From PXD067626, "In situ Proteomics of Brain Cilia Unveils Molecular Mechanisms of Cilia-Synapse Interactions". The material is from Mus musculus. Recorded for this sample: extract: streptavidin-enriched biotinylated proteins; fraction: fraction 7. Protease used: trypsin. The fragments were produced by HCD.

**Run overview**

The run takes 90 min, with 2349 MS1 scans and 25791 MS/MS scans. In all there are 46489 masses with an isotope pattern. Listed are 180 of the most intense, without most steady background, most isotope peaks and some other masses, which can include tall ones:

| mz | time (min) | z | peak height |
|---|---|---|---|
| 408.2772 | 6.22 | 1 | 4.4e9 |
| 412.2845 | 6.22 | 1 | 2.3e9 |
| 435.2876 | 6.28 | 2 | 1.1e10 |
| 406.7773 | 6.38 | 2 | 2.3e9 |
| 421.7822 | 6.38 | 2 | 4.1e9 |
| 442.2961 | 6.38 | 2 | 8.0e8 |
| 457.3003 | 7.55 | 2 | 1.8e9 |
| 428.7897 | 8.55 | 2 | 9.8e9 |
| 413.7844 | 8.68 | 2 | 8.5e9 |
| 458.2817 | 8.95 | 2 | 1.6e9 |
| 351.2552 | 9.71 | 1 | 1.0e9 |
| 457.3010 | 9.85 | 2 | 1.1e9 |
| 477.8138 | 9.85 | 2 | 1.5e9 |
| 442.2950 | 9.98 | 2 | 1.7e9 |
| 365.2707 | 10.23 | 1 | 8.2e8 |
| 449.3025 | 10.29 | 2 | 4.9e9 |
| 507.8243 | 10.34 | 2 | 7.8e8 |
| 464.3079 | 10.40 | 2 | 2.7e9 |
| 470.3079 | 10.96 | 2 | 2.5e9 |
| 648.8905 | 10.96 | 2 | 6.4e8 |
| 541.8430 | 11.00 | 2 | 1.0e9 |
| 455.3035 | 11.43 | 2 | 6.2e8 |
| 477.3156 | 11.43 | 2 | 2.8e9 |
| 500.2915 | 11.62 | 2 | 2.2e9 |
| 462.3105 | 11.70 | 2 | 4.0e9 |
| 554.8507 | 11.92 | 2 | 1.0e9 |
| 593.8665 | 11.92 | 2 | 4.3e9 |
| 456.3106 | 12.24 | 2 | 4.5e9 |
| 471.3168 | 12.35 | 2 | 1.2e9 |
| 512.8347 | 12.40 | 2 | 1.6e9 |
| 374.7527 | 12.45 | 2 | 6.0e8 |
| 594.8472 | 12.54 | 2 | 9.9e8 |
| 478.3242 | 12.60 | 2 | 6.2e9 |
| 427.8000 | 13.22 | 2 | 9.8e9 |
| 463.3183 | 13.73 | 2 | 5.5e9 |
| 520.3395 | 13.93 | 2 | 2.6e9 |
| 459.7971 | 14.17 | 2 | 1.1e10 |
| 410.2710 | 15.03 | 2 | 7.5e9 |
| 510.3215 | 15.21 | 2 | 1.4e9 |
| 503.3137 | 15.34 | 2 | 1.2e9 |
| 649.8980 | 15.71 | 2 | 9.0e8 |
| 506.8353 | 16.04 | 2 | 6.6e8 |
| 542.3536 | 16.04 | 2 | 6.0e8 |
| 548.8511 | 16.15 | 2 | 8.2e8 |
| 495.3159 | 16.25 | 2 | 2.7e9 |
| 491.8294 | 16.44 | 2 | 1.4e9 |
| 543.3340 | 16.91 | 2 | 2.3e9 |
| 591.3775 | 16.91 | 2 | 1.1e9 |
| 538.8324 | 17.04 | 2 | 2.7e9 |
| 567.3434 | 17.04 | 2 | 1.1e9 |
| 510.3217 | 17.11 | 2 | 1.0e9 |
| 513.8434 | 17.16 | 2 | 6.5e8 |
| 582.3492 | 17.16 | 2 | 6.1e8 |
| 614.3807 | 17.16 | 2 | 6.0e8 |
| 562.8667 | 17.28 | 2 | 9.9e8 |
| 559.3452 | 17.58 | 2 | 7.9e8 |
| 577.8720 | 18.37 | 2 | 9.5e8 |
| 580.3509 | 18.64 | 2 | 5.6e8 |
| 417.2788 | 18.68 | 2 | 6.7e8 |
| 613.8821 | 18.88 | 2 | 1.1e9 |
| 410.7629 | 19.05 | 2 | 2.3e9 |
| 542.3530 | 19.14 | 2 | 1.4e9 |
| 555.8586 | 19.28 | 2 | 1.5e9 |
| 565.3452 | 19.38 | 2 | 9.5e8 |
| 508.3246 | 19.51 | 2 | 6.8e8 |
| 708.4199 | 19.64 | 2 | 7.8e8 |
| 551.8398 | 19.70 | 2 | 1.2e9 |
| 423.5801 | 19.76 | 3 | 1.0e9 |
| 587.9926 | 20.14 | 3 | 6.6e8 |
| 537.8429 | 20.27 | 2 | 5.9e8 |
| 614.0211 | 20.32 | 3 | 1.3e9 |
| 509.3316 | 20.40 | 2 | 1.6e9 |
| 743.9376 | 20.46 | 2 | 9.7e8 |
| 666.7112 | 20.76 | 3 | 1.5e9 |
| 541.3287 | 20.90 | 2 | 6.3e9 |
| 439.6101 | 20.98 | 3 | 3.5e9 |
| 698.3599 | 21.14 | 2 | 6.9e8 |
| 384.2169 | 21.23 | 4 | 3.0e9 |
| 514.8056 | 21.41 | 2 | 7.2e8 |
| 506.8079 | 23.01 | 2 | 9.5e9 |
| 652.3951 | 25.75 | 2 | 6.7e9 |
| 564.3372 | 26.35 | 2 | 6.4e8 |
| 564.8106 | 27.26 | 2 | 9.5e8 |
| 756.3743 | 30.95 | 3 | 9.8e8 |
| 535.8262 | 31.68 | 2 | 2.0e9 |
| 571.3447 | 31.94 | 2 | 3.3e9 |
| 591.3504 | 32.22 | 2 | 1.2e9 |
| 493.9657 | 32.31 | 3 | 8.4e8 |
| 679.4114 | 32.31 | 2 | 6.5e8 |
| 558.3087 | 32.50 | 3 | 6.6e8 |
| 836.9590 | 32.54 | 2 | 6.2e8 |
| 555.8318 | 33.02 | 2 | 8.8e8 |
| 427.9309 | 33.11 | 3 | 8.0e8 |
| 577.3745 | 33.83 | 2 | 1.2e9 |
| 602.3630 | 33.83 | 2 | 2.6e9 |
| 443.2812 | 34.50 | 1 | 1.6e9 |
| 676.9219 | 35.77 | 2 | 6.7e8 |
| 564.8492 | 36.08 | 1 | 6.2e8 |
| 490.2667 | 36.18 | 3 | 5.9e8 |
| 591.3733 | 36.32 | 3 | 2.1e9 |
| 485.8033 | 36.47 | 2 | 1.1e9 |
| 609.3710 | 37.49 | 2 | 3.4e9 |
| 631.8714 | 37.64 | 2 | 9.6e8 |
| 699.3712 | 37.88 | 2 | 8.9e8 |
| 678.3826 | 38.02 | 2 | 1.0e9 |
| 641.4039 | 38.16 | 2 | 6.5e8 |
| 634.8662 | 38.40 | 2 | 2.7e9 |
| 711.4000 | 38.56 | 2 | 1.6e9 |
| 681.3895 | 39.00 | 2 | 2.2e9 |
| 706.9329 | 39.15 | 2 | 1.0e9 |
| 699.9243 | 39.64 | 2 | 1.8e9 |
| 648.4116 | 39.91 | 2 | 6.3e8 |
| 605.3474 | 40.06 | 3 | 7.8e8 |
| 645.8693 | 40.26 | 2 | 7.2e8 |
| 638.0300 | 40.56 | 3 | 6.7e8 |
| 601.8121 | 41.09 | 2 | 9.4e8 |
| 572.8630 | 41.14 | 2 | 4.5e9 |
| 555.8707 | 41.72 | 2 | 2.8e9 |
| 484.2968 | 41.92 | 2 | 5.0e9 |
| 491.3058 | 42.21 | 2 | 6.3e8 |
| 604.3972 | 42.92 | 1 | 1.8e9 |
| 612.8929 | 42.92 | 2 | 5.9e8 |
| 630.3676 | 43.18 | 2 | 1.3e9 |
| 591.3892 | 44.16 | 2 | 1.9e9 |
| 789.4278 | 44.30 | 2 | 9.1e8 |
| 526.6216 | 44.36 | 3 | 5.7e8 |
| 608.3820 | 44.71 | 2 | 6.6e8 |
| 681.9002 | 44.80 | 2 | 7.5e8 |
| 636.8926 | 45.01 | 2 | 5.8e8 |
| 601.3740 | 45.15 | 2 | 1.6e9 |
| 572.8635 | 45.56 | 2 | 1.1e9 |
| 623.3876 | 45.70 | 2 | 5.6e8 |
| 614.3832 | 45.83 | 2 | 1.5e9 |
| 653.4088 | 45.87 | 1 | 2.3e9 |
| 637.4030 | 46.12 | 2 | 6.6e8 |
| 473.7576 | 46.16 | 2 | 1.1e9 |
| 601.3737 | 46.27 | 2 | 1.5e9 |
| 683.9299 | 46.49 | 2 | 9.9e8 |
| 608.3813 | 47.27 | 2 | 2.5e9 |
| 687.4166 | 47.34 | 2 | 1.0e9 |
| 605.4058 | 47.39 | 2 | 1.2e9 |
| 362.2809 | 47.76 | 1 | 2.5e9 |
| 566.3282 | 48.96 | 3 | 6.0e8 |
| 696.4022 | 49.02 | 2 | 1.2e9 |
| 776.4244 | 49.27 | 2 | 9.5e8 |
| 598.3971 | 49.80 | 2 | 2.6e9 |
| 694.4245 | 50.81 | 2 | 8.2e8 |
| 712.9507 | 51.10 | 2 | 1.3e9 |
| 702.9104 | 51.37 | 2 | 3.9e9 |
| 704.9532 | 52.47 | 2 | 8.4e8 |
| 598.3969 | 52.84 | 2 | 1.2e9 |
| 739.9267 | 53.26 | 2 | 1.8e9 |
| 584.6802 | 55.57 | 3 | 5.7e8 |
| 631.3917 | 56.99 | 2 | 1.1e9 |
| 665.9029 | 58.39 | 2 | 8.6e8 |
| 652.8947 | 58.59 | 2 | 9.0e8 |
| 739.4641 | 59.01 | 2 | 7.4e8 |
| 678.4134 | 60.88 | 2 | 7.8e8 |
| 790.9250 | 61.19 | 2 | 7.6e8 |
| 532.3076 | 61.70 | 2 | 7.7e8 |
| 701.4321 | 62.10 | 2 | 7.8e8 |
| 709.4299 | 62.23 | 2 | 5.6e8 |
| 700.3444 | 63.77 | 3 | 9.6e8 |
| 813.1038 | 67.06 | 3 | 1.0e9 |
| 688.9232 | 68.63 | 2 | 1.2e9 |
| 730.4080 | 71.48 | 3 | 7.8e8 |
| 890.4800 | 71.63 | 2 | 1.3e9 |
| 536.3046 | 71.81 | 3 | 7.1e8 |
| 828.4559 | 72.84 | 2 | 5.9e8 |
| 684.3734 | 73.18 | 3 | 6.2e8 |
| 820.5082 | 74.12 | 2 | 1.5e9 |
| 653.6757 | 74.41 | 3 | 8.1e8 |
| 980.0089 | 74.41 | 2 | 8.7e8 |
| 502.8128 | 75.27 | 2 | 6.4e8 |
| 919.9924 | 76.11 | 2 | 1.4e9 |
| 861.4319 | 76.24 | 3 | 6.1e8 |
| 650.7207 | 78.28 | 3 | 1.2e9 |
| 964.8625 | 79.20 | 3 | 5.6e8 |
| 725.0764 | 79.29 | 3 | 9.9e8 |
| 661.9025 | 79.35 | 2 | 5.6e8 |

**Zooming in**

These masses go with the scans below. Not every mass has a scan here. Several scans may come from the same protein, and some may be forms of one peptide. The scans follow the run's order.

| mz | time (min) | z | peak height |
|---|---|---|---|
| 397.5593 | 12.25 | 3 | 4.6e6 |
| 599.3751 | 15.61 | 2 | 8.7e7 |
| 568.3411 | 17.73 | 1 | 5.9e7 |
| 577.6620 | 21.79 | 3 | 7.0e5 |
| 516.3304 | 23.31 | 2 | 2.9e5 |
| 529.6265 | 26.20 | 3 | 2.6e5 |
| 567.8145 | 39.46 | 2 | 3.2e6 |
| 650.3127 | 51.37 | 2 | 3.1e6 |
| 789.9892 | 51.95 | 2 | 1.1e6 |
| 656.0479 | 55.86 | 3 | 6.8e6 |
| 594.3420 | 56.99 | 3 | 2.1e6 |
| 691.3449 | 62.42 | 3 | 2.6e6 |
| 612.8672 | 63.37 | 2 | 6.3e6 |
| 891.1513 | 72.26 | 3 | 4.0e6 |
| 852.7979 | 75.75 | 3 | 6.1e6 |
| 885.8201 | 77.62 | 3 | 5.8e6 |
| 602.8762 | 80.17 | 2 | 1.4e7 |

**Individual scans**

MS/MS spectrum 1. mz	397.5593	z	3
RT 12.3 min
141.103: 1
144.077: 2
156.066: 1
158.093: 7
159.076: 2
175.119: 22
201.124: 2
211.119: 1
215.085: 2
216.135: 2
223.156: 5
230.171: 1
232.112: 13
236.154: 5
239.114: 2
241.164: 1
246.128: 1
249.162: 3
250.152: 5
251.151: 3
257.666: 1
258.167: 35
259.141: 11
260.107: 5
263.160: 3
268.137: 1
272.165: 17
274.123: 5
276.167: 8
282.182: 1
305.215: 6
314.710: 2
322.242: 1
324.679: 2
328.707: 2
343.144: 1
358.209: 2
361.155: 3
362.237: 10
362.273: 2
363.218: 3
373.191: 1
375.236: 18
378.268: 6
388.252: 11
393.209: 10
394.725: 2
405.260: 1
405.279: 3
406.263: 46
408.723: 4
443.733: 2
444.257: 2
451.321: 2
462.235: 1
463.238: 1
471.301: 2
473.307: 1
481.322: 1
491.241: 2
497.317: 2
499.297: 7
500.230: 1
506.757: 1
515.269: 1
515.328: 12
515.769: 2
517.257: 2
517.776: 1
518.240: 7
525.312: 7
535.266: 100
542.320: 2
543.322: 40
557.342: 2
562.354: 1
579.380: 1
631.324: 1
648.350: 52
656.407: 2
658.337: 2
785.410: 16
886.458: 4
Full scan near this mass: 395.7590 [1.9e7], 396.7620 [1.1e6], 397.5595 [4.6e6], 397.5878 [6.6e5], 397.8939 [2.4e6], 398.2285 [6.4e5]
First choice: [TMTpro]-THIC[Carbamidomethyl]VTR
Assignment confidence: 99%
Source protein: Long-chain specific acyl-CoA dehydrogenase, mitochondrial (Acadl, P51174)
Matched peaks:
  175.119 y1
  276.167 y2
  375.236 y3
  535.266 y4
  268.137 y4^2
  648.350 y5
  324.679 y5^2
  785.410 y6
  393.209 y6^2
  406.263 b1
  543.322 b2
  272.165 b2^2
  656.407 b3
  328.707 b3^2
  408.723 b4^2
  158.093 y1-17
  259.141 y2-17
  358.209 y3-17
  517.257 y4-18
  518.240 y4-17
  631.324 y5-17
  525.312 b2-18
  263.160 b2-18^2
  378.268 a1
  515.328 a2
  201.124 VT internal
  223.156 HI-28 internal
  232.112 C[Carbamidomethyl]V-28 internal
  246.128 IC[Carbamidomethyl]-28 internal
  251.151 HI internal
  260.107 C[Carbamidomethyl]V internal
  274.123 IC[Carbamidomethyl] internal
  343.144 C[Carbamidomethyl]VT-18 internal
  361.155 C[Carbamidomethyl]VT internal
  373.191 IC[Carbamidomethyl]V internal
  305.215 intact tag

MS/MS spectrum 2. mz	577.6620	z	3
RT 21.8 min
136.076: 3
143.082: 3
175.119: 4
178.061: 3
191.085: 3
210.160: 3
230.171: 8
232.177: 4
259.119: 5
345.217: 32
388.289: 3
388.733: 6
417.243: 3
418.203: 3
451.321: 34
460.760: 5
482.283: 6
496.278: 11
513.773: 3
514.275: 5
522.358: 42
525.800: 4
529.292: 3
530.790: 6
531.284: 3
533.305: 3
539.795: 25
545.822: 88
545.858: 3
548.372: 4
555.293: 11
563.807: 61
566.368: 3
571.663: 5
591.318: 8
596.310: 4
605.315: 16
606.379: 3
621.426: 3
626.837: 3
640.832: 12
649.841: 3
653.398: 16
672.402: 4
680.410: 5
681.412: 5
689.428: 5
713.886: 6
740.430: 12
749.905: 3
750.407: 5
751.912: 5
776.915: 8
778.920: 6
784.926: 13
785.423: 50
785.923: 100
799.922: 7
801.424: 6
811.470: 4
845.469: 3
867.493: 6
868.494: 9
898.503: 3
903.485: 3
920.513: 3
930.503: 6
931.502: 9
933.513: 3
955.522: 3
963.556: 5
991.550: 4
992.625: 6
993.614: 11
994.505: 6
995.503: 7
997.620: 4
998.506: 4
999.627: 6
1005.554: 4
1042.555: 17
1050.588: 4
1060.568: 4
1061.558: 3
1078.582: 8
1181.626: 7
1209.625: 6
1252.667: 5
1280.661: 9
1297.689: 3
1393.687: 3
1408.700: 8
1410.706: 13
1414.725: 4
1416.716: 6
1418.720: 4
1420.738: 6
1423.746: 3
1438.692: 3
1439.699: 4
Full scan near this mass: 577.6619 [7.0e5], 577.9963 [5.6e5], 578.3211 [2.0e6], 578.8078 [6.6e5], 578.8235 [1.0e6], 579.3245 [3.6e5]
First choice: [TMTpro]-RLDSGSASMAK[TMTpro]
Assignment confidence: 99%
Source protein: Long-chain specific acyl-CoA dehydrogenase, mitochondrial (Acadl, P51174)
Matched peaks:
  451.321 y1
  522.358 y2
  653.398 y3
  740.430 y4
  811.470 y5
  898.503 y6
  955.522 y7
  1042.555 y8
  689.428 b3
  345.217 b3^2
  388.733 b4^2
  417.243 b5^2
  920.513 b6
  460.760 b6^2
  991.550 b7
  496.278 b7^2
  1078.582 b8
  539.795 b8^2
  1209.625 b9
  605.315 b9^2
  1280.661 b10
  640.832 b10^2
  626.837 y10-18^2
  672.402 b3-17
  903.485 b6-17
  1060.568 b8-18
  1061.558 b8-17
  530.790 b8-18^2
  531.284 b8-17^2
  596.310 b9-18^2
  963.556 a7
  1050.588 a8
  1181.626 a9
  1252.667 a10
  571.663 prec-18^3

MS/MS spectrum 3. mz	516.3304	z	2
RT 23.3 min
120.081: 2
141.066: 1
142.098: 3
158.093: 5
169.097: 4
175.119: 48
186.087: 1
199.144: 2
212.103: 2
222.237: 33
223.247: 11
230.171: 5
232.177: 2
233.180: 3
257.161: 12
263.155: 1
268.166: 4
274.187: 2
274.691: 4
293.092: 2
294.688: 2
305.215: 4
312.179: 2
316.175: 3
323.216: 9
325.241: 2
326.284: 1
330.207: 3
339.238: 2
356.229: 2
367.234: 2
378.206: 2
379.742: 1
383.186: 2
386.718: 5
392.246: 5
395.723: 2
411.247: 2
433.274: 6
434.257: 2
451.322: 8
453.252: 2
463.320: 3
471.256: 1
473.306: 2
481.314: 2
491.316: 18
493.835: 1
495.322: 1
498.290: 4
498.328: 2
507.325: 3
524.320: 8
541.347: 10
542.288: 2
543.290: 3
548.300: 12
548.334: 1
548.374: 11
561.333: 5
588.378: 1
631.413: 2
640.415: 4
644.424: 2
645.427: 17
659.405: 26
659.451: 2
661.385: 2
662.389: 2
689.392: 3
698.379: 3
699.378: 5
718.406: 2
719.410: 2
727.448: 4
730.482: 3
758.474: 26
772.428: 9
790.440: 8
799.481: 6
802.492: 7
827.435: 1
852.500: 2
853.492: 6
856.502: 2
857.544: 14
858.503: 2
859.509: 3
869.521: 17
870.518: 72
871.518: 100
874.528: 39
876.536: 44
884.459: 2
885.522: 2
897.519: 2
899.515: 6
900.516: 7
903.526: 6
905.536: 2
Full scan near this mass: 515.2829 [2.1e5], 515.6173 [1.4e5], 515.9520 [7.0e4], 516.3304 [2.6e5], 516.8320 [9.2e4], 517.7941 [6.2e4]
First choice: [TMTpro]-SVPAVVR
Assignment confidence: 98%
Source protein: Tudor domain-containing protein 7 (Tdrd7, Q8K1H1)
Matched peaks:
  175.119 y1
  274.187 y2
  541.347 y5
  640.415 y6
  392.246 b1
  491.316 b2
  659.405 b4
  758.474 b5
  857.544 b6
  158.093 y1-17
  257.161 y2-17
  356.229 y3-17
  524.320 y5-17
  473.306 b2-18
  463.320 a2
  631.413 a4
  730.482 a5
  507.325 prec-18^2
  268.166 VPA internal
  367.234 VPAV internal
  305.215 intact tag
Likely also present: [TMTpro]-ENLGQGVMVHR [z=3] - y2 312.179, y3 411.247, y4 542.288, b2 548.300, b3 661.385, y6 698.379, b4 718.406

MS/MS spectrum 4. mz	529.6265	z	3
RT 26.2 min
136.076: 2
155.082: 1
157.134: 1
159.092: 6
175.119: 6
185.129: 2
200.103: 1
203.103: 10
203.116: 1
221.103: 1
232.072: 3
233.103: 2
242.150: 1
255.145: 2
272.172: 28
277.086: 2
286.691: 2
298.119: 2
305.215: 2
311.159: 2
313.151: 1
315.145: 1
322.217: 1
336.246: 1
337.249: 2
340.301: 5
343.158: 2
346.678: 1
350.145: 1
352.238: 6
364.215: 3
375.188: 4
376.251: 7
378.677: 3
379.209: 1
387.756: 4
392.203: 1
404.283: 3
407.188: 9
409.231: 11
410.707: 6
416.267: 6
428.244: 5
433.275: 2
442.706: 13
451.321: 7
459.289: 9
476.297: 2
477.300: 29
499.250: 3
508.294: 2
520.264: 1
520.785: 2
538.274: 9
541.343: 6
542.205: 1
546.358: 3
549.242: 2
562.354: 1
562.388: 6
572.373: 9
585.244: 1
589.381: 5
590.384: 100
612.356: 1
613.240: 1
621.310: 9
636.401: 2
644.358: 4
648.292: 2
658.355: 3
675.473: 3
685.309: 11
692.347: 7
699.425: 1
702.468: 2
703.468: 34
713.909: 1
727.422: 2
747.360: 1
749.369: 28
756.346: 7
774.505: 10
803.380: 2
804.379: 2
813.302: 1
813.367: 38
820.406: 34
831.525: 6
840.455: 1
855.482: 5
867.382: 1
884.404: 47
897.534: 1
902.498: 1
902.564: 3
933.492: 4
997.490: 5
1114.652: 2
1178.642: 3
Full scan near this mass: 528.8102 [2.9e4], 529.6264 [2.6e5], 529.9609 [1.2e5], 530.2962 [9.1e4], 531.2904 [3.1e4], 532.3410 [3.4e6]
First choice: [TMTpro]-ATLIAGAM[Oxidation]EHPR
Assignment confidence: 99%
Source protein: Low-density lipoprotein receptor-related protein 1B (Lrp1b, Q9JI18)
Matched peaks:
  175.119 y1
  272.172 y2
  409.231 y3
  538.274 y4
  685.309 y5
  343.158 y5^2
  756.346 y6
  378.677 y6^2
  813.367 y7
  407.188 y7^2
  884.404 y8
  442.706 y8^2
  997.490 y9
  499.250 y9^2
  376.251 b1
  477.300 b2
  590.384 b3
  703.468 b4
  774.505 b5
  831.525 b6
  902.564 b7
  1178.642 b9
  658.355 b10^2
  255.145 y2-17
  392.203 y3-17
  520.264 y4-18
  621.310 y5-64
  311.159 y5-64^2
  692.347 y6-64
  346.678 y6-64^2
  749.369 y7-64
  375.188 y7-64^2
  820.406 y8-64
  867.382 y8-17
  410.707 y8-64^2
  933.492 y9-64
  459.289 b2-18
  572.373 b3-18
  562.388 a3
  675.473 a4
  508.294 prec-64^3
  157.134 IA-28 internal
  185.129 IA internal
  200.103 AGA internal
  242.150 IAG internal
  277.086 M[Oxidation]E internal
  305.215 intact tag

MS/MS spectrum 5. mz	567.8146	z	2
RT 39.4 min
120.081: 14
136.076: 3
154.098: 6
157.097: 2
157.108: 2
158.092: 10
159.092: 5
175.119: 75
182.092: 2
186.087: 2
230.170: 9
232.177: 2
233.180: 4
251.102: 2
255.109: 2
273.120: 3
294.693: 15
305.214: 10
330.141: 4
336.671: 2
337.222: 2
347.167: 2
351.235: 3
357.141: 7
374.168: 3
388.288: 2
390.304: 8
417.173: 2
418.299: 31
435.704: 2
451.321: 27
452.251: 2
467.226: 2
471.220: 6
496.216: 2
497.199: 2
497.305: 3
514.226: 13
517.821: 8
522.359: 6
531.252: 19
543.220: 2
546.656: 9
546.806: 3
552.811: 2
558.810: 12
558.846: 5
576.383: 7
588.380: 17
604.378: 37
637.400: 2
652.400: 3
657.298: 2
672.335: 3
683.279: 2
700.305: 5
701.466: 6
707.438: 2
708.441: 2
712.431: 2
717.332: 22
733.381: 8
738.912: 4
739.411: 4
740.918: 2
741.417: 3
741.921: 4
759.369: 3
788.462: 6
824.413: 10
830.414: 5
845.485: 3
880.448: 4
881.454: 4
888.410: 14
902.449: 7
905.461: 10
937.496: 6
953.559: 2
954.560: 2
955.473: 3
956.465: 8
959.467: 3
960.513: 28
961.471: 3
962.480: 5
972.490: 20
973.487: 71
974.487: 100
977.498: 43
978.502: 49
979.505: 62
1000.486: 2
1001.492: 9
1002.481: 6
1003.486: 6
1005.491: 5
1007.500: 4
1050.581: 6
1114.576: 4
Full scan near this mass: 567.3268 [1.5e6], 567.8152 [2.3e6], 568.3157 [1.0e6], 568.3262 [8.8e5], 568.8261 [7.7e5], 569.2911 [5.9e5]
First choice: [TMTpro]-LWPSGDR
Assignment confidence: 95%
Source protein: Bifunctional phosphoribosylaminoimidazole carboxylase/phosphoribosylaminoimidazole succinocarboxamide synthetase (Paics, Q9DCL9)
Matched peaks:
  175.119 y1
  347.167 y3
  531.252 y5
  717.332 y6
  418.299 b1
  604.378 b2
  788.462 b4
  845.485 b5
  960.513 b6
  157.108 y1-18
  158.092 y1-17
  273.120 y2-17
  330.141 y3-17
  417.173 y4-17
  514.226 y5-17
  700.305 y6-17
  390.304 a1
  576.383 a2
  558.810 prec-18^2
  357.141 PSGD internal
  159.092 Imm-W
  305.214 intact tag

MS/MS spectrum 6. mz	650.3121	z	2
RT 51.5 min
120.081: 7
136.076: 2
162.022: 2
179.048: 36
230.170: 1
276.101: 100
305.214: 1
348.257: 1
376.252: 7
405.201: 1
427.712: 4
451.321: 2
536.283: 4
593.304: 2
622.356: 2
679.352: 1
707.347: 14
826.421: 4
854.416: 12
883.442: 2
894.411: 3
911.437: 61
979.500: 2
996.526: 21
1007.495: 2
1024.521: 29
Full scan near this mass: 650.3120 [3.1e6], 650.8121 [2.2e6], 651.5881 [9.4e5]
First choice: [TMTpro]-AC[Carbamidomethyl]GNFGIPC[Carbamidomethyl]
Assignment confidence: 99%
Source protein: Bifunctional phosphoribosylaminoimidazole carboxylase/phosphoribosylaminoimidazole succinocarboxamide synthetase (Paics, Q9DCL9)
Matched peaks:
  179.048 y1
  276.101 y2
  376.252 b1
  536.283 b2
  593.304 b3
  707.347 b4
  854.416 b5
  911.437 b6
  1024.521 b7
  894.411 b6-17
  1007.495 b7-17
  348.257 a1
  679.352 a4
  826.421 a5
  883.442 a6
  996.526 a7
  120.081 Imm-F
  305.214 intact tag

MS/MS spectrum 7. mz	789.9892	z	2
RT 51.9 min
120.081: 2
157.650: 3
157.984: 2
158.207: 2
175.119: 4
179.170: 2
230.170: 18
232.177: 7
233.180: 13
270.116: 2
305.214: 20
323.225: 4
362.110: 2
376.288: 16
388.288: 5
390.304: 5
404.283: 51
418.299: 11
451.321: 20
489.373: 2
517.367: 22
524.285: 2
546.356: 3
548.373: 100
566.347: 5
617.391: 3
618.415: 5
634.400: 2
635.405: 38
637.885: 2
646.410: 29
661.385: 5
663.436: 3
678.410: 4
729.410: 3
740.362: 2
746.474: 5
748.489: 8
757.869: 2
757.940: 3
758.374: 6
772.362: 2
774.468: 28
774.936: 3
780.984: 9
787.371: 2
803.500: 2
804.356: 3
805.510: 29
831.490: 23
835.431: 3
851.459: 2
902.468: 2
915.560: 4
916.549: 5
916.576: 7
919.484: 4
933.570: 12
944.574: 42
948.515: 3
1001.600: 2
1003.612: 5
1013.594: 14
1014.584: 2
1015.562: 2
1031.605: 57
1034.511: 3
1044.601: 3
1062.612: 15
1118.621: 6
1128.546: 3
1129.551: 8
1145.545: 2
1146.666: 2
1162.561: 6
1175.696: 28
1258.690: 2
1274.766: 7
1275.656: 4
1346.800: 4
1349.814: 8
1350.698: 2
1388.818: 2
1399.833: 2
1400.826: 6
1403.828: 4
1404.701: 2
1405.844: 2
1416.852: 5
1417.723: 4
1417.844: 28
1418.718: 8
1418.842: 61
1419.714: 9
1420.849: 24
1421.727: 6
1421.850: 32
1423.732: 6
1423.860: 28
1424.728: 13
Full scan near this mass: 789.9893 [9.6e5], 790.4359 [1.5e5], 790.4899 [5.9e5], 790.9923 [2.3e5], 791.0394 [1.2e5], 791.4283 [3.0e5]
First choice: [TMTpro]-VLEQGLSPK[TMTpro]
Assignment confidence: 99%
Source protein: Chaperone Ric-8A (Ric8a, Q3TIR3)
Matched peaks:
  451.321 y1
  548.373 y2
  635.405 y3
  748.489 y4
  805.510 y5
  933.570 y6
  1062.612 y7
  1175.696 y8
  404.283 b1
  517.367 b2
  646.410 b3
  774.468 b4
  831.490 b5
  944.574 b6
  1031.605 b7
  617.391 y3-18
  915.560 y6-18
  916.549 y6-17
  1044.601 y7-18
  1013.594 b7-18
  1014.584 b7-17
  376.288 a1
  489.373 a2
  618.415 a3
  746.474 a4
  803.500 a5
  916.576 a6
  1003.612 a7
  780.984 prec-18^2
  305.214 intact tag

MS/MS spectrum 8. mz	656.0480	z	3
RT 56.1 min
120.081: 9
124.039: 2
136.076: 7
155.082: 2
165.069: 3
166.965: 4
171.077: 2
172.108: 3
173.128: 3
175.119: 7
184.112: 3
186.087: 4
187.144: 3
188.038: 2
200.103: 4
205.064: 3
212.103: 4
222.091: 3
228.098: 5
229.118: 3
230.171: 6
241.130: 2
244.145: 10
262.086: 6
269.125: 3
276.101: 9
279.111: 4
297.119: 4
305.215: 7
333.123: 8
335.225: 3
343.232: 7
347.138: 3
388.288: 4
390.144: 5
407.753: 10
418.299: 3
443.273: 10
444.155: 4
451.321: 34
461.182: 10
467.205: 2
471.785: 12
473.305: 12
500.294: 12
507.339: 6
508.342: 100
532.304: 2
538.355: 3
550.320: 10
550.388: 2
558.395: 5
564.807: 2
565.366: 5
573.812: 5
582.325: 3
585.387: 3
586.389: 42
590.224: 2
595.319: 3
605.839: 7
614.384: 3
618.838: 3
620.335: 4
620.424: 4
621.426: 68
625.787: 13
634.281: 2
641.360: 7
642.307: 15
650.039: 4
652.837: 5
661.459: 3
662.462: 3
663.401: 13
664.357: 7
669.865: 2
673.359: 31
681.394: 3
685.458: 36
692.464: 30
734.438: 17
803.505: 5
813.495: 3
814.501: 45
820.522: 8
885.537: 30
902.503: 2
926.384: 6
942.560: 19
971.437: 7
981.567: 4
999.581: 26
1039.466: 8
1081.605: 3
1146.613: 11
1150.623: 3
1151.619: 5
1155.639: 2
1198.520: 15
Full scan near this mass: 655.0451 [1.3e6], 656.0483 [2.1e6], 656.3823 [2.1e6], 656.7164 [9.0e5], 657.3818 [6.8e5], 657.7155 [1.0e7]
First choice: [TMTpro]-PAIVEAGGM[Oxidation]QALGK[TMTpro]
Assignment confidence: 99%
Source protein: Junction plakoglobin (Jup, Q02257)
Matched peaks:
  451.321 y1
  508.342 y2
  621.426 y3
  692.464 y4
  820.522 y5
  1081.605 y8
  473.305 b2
  586.389 b3
  685.458 b4
  814.501 b5
  885.537 b6
  942.560 b7
  999.581 b8
  1146.613 b9
  981.567 b8-18
  558.395 a3
  650.039 prec-18^3
  172.108 QA-28 internal
  186.087 AGG internal
  200.103 QA internal
  205.064 GM[Oxidation] internal
  229.118 VE internal
  262.086 GGM[Oxidation] internal
  276.101 M[Oxidation]Q internal
  333.123 GM[Oxidation]Q internal
  347.138 M[Oxidation]QA internal
  390.144 GGM[Oxidation]Q internal
  305.215 intact tag

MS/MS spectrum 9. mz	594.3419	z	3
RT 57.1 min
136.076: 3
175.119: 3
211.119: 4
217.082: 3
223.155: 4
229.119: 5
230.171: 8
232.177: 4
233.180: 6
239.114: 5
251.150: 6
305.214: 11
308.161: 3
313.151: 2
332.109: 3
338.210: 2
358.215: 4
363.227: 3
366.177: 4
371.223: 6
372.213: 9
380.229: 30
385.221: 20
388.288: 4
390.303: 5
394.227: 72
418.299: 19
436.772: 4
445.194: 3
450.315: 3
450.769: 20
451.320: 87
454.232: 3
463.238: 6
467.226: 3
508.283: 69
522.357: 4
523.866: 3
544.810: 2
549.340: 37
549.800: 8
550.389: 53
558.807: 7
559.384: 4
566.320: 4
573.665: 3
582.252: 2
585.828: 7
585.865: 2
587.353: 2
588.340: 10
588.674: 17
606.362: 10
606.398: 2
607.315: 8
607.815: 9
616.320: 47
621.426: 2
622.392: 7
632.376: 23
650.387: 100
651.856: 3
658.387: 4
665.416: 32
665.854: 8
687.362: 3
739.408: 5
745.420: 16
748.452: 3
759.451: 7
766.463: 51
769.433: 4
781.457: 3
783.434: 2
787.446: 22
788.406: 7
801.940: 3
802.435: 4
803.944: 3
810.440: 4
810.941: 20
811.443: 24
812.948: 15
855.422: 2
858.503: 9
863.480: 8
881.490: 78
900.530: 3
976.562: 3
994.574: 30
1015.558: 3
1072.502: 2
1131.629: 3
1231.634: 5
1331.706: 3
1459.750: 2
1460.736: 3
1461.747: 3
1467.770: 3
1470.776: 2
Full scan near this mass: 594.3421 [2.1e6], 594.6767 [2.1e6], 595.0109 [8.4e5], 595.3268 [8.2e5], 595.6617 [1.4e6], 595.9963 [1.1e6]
First choice: [TMTpro]-LMTHLDTDVK[TMTpro]
Assignment confidence: 99%
Source protein: Chaperone Ric-8A (Ric8a, Q3TIR3)
Matched peaks:
  451.320 y1
  550.389 y2
  665.416 y3
  766.463 y4
  881.490 y5
  994.574 y6
  1131.629 y7
  566.320 y7^2
  418.299 b1
  549.340 b2
  650.387 b3
  787.446 b4
  394.227 b4^2
  900.530 b5
  450.769 b5^2
  1015.558 b6
  508.283 b6^2
  558.807 b7^2
  1231.634 b8
  616.320 b8^2
  665.854 b9^2
  748.452 y4-18
  863.480 y5-18
  976.562 y6-18
  632.376 b3-18
  769.433 b4-18
  385.221 b4-18^2
  549.800 b7-18^2
  607.315 b8-18^2
  390.303 a1
  622.392 a3
  759.451 a4
  588.340 prec-18^3
  211.119 TH-28 internal
  217.082 DT internal
  223.155 HL-28 internal
  229.119 LD internal
  239.114 TH internal
  251.150 HL internal
  332.109 DTD internal
  366.177 HLD internal
  445.194 LDTD internal
  467.226 THLD internal
  305.214 intact tag
  588.674 prec-18^3+i
  607.815 b8-18^2+i

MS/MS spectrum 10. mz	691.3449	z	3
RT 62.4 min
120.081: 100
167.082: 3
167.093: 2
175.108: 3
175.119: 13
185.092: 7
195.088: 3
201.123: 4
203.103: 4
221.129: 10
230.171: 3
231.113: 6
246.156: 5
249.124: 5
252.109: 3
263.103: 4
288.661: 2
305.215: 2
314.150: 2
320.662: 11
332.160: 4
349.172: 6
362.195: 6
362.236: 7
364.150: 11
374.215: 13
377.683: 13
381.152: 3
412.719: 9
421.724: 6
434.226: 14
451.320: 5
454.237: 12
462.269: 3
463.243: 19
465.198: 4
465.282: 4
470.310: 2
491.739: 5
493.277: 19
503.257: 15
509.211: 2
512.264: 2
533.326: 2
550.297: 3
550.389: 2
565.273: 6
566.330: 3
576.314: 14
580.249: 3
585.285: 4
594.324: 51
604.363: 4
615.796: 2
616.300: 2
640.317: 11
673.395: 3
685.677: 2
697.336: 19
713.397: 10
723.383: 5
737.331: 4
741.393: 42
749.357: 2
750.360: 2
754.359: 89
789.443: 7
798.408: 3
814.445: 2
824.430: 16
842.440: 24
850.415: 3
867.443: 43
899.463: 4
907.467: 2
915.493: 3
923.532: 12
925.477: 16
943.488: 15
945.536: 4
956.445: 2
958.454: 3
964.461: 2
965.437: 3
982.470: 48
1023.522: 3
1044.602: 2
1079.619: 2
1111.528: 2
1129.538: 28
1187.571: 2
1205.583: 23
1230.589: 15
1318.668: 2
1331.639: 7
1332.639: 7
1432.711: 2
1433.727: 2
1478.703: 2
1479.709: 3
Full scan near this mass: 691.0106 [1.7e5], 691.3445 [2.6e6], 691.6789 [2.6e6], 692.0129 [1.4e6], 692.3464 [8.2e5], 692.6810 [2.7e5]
First choice: [TMTpro]-GMTFTTFDLGGHEQAR
Assignment confidence: 99%
Source protein: Small COPII coat GTPase SAR1A (Sar1a, P36536)
Matched peaks:
  175.119 y1
  246.156 y2
  374.215 y3
  503.257 y4
  640.317 y5
  320.662 y5^2
  697.336 y6
  349.172 y6^2
  754.359 y7
  377.683 y7^2
  867.443 y8
  434.226 y8^2
  982.470 y9
  491.739 y9^2
  1129.538 y10
  565.273 y10^2
  1230.589 y11
  615.796 y11^2
  1331.639 y12
  1478.703 y13
  362.236 b1
  493.277 b2
  594.324 b3
  741.393 b4
  842.440 b5
  943.488 b6
  1205.583 b8
  1318.668 b9
  1432.711 b11
  737.331 y7-17
  850.415 y8-17
  964.461 y9-18
  965.437 y9-17
  1111.528 y10-18
  576.314 b3-18
  723.383 b4-18
  824.430 b5-18
  925.477 b6-18
  1187.571 b8-18
  465.282 a2
  566.330 a3
  713.397 a4
  814.445 a5
  915.493 a6
  167.093 GH-28 internal
  175.108 TT-28 internal
  185.092 TT-18 internal
  195.088 GH internal
  203.103 TT internal
  221.129 TF-28 internal
  231.113 TF-18 internal
  249.124 TF internal
  252.109 GGH internal
  263.103 FD internal
  364.150 TFD internal
  381.152 GGHE internal
  465.198 TTFD internal
  120.081 Imm-F
  305.215 intact tag
  616.300 y11^2+i
  1332.639 y12+i
  1479.709 y13+i

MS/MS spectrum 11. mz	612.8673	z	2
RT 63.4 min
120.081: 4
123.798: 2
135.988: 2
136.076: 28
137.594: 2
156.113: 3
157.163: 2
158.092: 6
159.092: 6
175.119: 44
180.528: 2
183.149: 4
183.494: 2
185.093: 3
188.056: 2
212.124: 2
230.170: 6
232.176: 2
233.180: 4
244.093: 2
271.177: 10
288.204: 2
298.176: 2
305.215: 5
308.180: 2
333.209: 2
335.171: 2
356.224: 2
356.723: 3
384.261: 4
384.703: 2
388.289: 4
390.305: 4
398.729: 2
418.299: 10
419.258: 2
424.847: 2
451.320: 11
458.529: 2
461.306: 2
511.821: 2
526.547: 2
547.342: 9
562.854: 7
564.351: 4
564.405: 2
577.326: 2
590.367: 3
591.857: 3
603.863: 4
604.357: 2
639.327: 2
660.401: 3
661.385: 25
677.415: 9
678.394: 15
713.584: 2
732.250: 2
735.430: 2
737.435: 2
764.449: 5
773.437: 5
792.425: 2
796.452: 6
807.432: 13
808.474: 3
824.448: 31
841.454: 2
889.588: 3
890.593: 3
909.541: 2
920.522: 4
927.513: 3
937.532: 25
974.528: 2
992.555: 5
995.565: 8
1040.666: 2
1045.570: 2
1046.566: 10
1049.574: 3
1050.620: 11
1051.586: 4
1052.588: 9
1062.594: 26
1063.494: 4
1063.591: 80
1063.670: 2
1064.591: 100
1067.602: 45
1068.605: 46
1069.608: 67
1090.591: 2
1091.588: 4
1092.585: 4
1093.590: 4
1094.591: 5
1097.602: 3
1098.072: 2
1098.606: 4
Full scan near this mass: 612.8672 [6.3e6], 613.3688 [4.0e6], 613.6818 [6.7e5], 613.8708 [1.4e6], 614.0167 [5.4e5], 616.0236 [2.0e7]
First choice: [TMTpro]-IENYLLR
Assignment confidence: 75%
Source protein: F-actin-uncapping protein LRRC16A (Carmil1, Q6EDY6), if the peptide is right
Matched peaks:
  175.119 y1
  288.204 y2
  564.351 y4
  678.394 y5
  807.432 y6
  418.299 b1
  547.342 b2
  661.385 b3
  824.448 b4
  937.532 b5
  1050.620 b6
  158.092 y1-17
  271.177 y2-17
  384.261 y3-17
  390.305 a1
  796.452 a4
  909.541 a5
  603.863 prec-18^2
  604.357 prec-17^2
  136.076 Imm-Y
  305.215 intact tag

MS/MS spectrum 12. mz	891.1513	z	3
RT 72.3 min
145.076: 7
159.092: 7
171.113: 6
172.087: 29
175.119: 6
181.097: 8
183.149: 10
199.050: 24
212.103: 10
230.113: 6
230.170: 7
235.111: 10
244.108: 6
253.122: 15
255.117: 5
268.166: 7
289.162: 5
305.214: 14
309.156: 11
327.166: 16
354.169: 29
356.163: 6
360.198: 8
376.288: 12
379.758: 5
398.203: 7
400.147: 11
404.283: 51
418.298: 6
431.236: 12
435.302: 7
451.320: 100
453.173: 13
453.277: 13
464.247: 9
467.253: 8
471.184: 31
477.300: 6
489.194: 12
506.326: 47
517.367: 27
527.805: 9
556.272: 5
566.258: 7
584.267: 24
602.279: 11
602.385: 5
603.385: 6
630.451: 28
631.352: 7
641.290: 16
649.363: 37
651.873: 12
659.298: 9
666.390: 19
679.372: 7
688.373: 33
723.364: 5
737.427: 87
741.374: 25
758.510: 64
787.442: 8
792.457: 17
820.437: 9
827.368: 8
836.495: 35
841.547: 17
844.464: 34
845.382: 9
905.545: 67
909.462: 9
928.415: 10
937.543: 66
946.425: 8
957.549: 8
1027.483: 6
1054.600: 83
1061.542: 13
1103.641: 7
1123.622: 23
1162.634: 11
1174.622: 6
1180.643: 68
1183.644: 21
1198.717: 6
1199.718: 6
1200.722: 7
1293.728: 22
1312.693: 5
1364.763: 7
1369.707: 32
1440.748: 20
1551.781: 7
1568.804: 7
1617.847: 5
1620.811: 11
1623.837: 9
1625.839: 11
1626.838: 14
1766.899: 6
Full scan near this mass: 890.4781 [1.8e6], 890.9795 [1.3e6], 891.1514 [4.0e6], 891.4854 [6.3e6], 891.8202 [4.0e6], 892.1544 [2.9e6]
First choice: [TMTpro]-VLLQM[Oxidation]PTQAGEEPLGVGSIAAGGR
Assignment confidence: 99%
Source protein: Histidine--tRNA ligase, cytoplasmic (Hars1, Q61035)
Matched peaks:
  175.119 y1
  289.162 y3
  360.198 y4
  431.236 y5
  631.352 y7
  688.373 y8
  787.442 y9
  844.464 y10
  957.549 y11
  1054.600 y12
  527.805 y12^2
  1183.644 y13
  1312.693 y14
  1369.707 y15
  1440.748 y16
  1568.804 y17
  1766.899 y19
  404.283 b1
  517.367 b2
  630.451 b3
  758.510 b4
  905.545 b5
  1103.641 b7
  1617.847 b12
  1551.781 y17-17
  841.547 b5-64
  376.288 a1
  268.166 PLG internal
  309.156 PTQ-18 internal
  327.166 PTQ internal
  398.203 PTQA internal
  584.267 PTQAGE internal
  305.214 intact tag

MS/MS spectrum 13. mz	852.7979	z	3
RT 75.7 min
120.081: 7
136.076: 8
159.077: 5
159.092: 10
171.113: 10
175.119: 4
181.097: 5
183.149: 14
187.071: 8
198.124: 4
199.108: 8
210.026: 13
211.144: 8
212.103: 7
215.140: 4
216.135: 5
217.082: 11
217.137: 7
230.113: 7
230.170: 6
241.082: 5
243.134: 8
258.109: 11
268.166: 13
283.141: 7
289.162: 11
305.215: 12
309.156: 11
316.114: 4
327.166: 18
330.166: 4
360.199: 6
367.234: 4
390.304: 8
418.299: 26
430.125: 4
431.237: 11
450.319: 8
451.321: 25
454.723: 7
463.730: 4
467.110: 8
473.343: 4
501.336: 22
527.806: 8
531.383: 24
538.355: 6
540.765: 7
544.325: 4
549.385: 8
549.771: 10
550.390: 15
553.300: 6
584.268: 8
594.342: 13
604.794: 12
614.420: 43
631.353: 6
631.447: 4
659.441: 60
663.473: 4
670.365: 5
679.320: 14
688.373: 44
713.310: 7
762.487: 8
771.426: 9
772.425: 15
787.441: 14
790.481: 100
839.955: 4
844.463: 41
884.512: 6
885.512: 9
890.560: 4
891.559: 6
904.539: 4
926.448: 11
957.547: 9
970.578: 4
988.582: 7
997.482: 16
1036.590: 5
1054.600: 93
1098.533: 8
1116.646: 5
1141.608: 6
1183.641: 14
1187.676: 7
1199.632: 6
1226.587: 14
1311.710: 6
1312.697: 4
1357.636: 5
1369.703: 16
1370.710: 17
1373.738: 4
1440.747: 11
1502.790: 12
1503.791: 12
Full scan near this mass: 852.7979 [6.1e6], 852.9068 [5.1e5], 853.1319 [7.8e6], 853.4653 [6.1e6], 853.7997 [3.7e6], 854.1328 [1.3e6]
Compared with scan 12, the neutral mass is about 115.06 Da lighter. Recurring here: scan 12's y10, y11, y12, y12^2, y13, y14, y15 and y16. Shifted by that mass: that scan's b5 to 790.481 (b4 here), b7 to 988.582 (b6 here), b12 to 1502.790 (b11 here).
First choice: [TMTpro]-LLQMPTQAGEEPLGVGSIAAGGR
Assignment confidence: 99%
Source protein: Histidine--tRNA ligase, cytoplasmic (Hars1, Q61035)
Matched peaks:
  175.119 y1
  289.162 y3
  360.199 y4
  431.237 y5
  544.325 y6
  631.353 y7
  688.373 y8
  787.441 y9
  844.463 y10
  957.547 y11
  1054.600 y12
  527.806 y12^2
  1183.641 y13
  1312.697 y14
  1369.703 y15
  1440.747 y16
  418.299 b1
  531.383 b2
  659.441 b3
  790.481 b4
  988.582 b6
  1116.646 b7
  1187.676 b8
  1373.738 b10
  1502.790 b11
  670.365 y8-18
  1036.590 y12-18
  970.578 b6-18
  390.304 a1
  631.447 a3
  762.487 a4
  159.077 GE-28 internal
  171.113 LG internal
  181.097 PT-18 internal
  183.149 PL-28 internal
  187.071 GE internal
  199.108 PT internal
  211.144 PL internal
  212.103 TQ-18 internal
  230.113 TQ internal
  258.109 AGE internal
  268.166 PLG internal
  309.156 PTQ-18 internal
  316.114 GEE internal
  327.166 PTQ internal
  367.234 PLGV internal
  584.268 PTQAGE internal
  305.215 intact tag
  1370.710 y15+i
  1503.791 b11+i

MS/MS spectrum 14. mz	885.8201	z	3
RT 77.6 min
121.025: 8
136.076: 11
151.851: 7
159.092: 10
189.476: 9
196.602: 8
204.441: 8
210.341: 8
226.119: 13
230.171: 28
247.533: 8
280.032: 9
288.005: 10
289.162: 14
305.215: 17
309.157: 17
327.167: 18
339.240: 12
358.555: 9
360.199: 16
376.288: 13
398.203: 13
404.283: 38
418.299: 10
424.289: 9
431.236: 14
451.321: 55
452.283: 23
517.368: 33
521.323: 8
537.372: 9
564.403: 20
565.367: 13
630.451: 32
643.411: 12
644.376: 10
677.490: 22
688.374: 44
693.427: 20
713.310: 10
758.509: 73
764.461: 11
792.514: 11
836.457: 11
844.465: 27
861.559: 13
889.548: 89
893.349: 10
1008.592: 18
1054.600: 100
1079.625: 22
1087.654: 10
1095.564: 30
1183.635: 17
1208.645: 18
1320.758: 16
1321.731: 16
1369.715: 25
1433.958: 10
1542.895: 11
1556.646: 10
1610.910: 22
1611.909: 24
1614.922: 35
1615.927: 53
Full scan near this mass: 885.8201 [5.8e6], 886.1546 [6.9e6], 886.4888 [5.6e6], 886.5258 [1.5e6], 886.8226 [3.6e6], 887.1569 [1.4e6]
Relative to scan 12, this peptide measures about 15.99 Da lighter. The peaks in common include scan 12's y3, y4, y5, y8, y10, y12, y13 and y15. Shifted by that mass: scan 12's b5 to 889.548, b7 to 1087.654.
First choice: [TMTpro]-VLLQMPTQAGEEPLGVGSIAAGGR
Assignment confidence: 99%
Source protein: Histidine--tRNA ligase, cytoplasmic (Hars1, Q61035)
Matched peaks:
  289.162 y3
  360.199 y4
  431.236 y5
  688.374 y8
  844.465 y10
  1054.600 y12
  1183.635 y13
  1369.715 y15
  404.283 b1
  517.368 b2
  630.451 b3
  758.509 b4
  889.548 b5
  1087.654 b7
  376.288 a1
  861.559 a5
  309.157 PTQ-18 internal
  327.167 PTQ internal
  398.203 PTQA internal
  305.215 intact tag

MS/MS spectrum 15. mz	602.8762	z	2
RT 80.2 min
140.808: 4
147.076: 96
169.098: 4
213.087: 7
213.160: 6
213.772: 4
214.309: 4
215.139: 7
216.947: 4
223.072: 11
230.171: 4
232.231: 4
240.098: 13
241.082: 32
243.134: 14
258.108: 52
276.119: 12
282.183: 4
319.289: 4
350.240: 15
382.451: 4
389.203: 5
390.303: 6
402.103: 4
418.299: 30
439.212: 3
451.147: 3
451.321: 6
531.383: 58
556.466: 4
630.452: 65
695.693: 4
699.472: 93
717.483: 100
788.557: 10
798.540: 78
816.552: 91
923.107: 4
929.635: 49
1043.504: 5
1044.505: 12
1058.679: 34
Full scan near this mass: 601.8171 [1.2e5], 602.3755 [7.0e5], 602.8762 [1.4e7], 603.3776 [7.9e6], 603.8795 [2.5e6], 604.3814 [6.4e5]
First choice: [TMTpro]-LLVSVLEQ
Assignment confidence: 99%
Source protein: Chaperone Ric-8A (Ric8a, Q3TIR3)
Matched peaks:
  147.076 y1
  276.119 y2
  389.203 y3
  418.299 b1
  531.383 b2
  630.452 b3
  717.483 b4
  816.552 b5
  929.635 b6
  1058.679 b7
  258.108 y2-18
  699.472 b4-18
  798.540 b5-18
  390.303 a1
  788.557 a5
  213.160 LV internal
  215.139 LE-28 internal
  243.134 LE internal

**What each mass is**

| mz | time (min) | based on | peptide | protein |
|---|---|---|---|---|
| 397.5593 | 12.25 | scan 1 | [TMTpro]-THIC[Carbamidomethyl]VTR | Acadl |
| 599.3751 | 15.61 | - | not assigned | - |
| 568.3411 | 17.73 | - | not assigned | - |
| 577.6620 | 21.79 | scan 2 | [TMTpro]-RLDSGSASMAK[TMTpro] | Acadl |
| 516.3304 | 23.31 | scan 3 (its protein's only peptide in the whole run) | [TMTpro]-SVPAVVR | Tdrd7 (rests on one peptide) |
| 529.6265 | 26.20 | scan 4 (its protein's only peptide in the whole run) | [TMTpro]-ATLIAGAM[Oxidation]EHPR | Lrp1b (rests on one peptide) |
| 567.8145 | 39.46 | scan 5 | [TMTpro]-LWPSGDR | Paics |
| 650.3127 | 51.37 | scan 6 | [TMTpro]-AC[Carbamidomethyl]GNFGIPC[Carbamidomethyl] | Paics |
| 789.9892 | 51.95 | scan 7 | [TMTpro]-VLEQGLSPK[TMTpro] | Ric8a |
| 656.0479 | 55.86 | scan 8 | [TMTpro]-PAIVEAGGM[Oxidation]QALGK[TMTpro] | Jup |
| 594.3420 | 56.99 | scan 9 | [TMTpro]-LMTHLDTDVK[TMTpro] | Ric8a |
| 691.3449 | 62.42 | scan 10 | [TMTpro]-GMTFTTFDLGGHEQAR | Sar1a |
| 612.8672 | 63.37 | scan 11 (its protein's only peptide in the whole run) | [TMTpro]-IENYLLR (uncertain) | Carmil1, if the peptide is right (rests on one peptide) |
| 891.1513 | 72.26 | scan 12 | [TMTpro]-VLLQM[Oxidation]PTQAGEEPLGVGSIAAGGR | Hars1 |
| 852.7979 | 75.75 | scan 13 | [TMTpro]-LLQMPTQAGEEPLGVGSIAAGGR | Hars1 |
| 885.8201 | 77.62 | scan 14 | [TMTpro]-VLLQMPTQAGEEPLGVGSIAAGGR | Hars1 |
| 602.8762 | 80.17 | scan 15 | [TMTpro]-LLVSVLEQ | Ric8a |

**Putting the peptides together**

- Scans 1 and 2: 2 peptides of Long-chain specific acyl-CoA dehydrogenase, mitochondrial (Acadl, P51174). These scans cover residues 339-345 and 359-369 of its 430 residues.
- Scans 5 and 6: 2 peptides of Bifunctional phosphoribosylaminoimidazole carboxylase/phosphoribosylaminoimidazole succinocarboxamide synthetase (Paics, Q9DCL9). These scans cover residues 216-222 and 287-295 of its 425 residues.
- Scans 7, 9 and 15: 3 peptides of Chaperone Ric-8A (Ric8a, Q3TIR3). These scans cover residues 49-61 and 379-388 of its 530 residues.
- Scans 12, 13 and 14: 2 peptides of Histidine--tRNA ligase, cytoplasmic (Hars1, Q61035). These scans cover residues 339-362 of its 509 residues.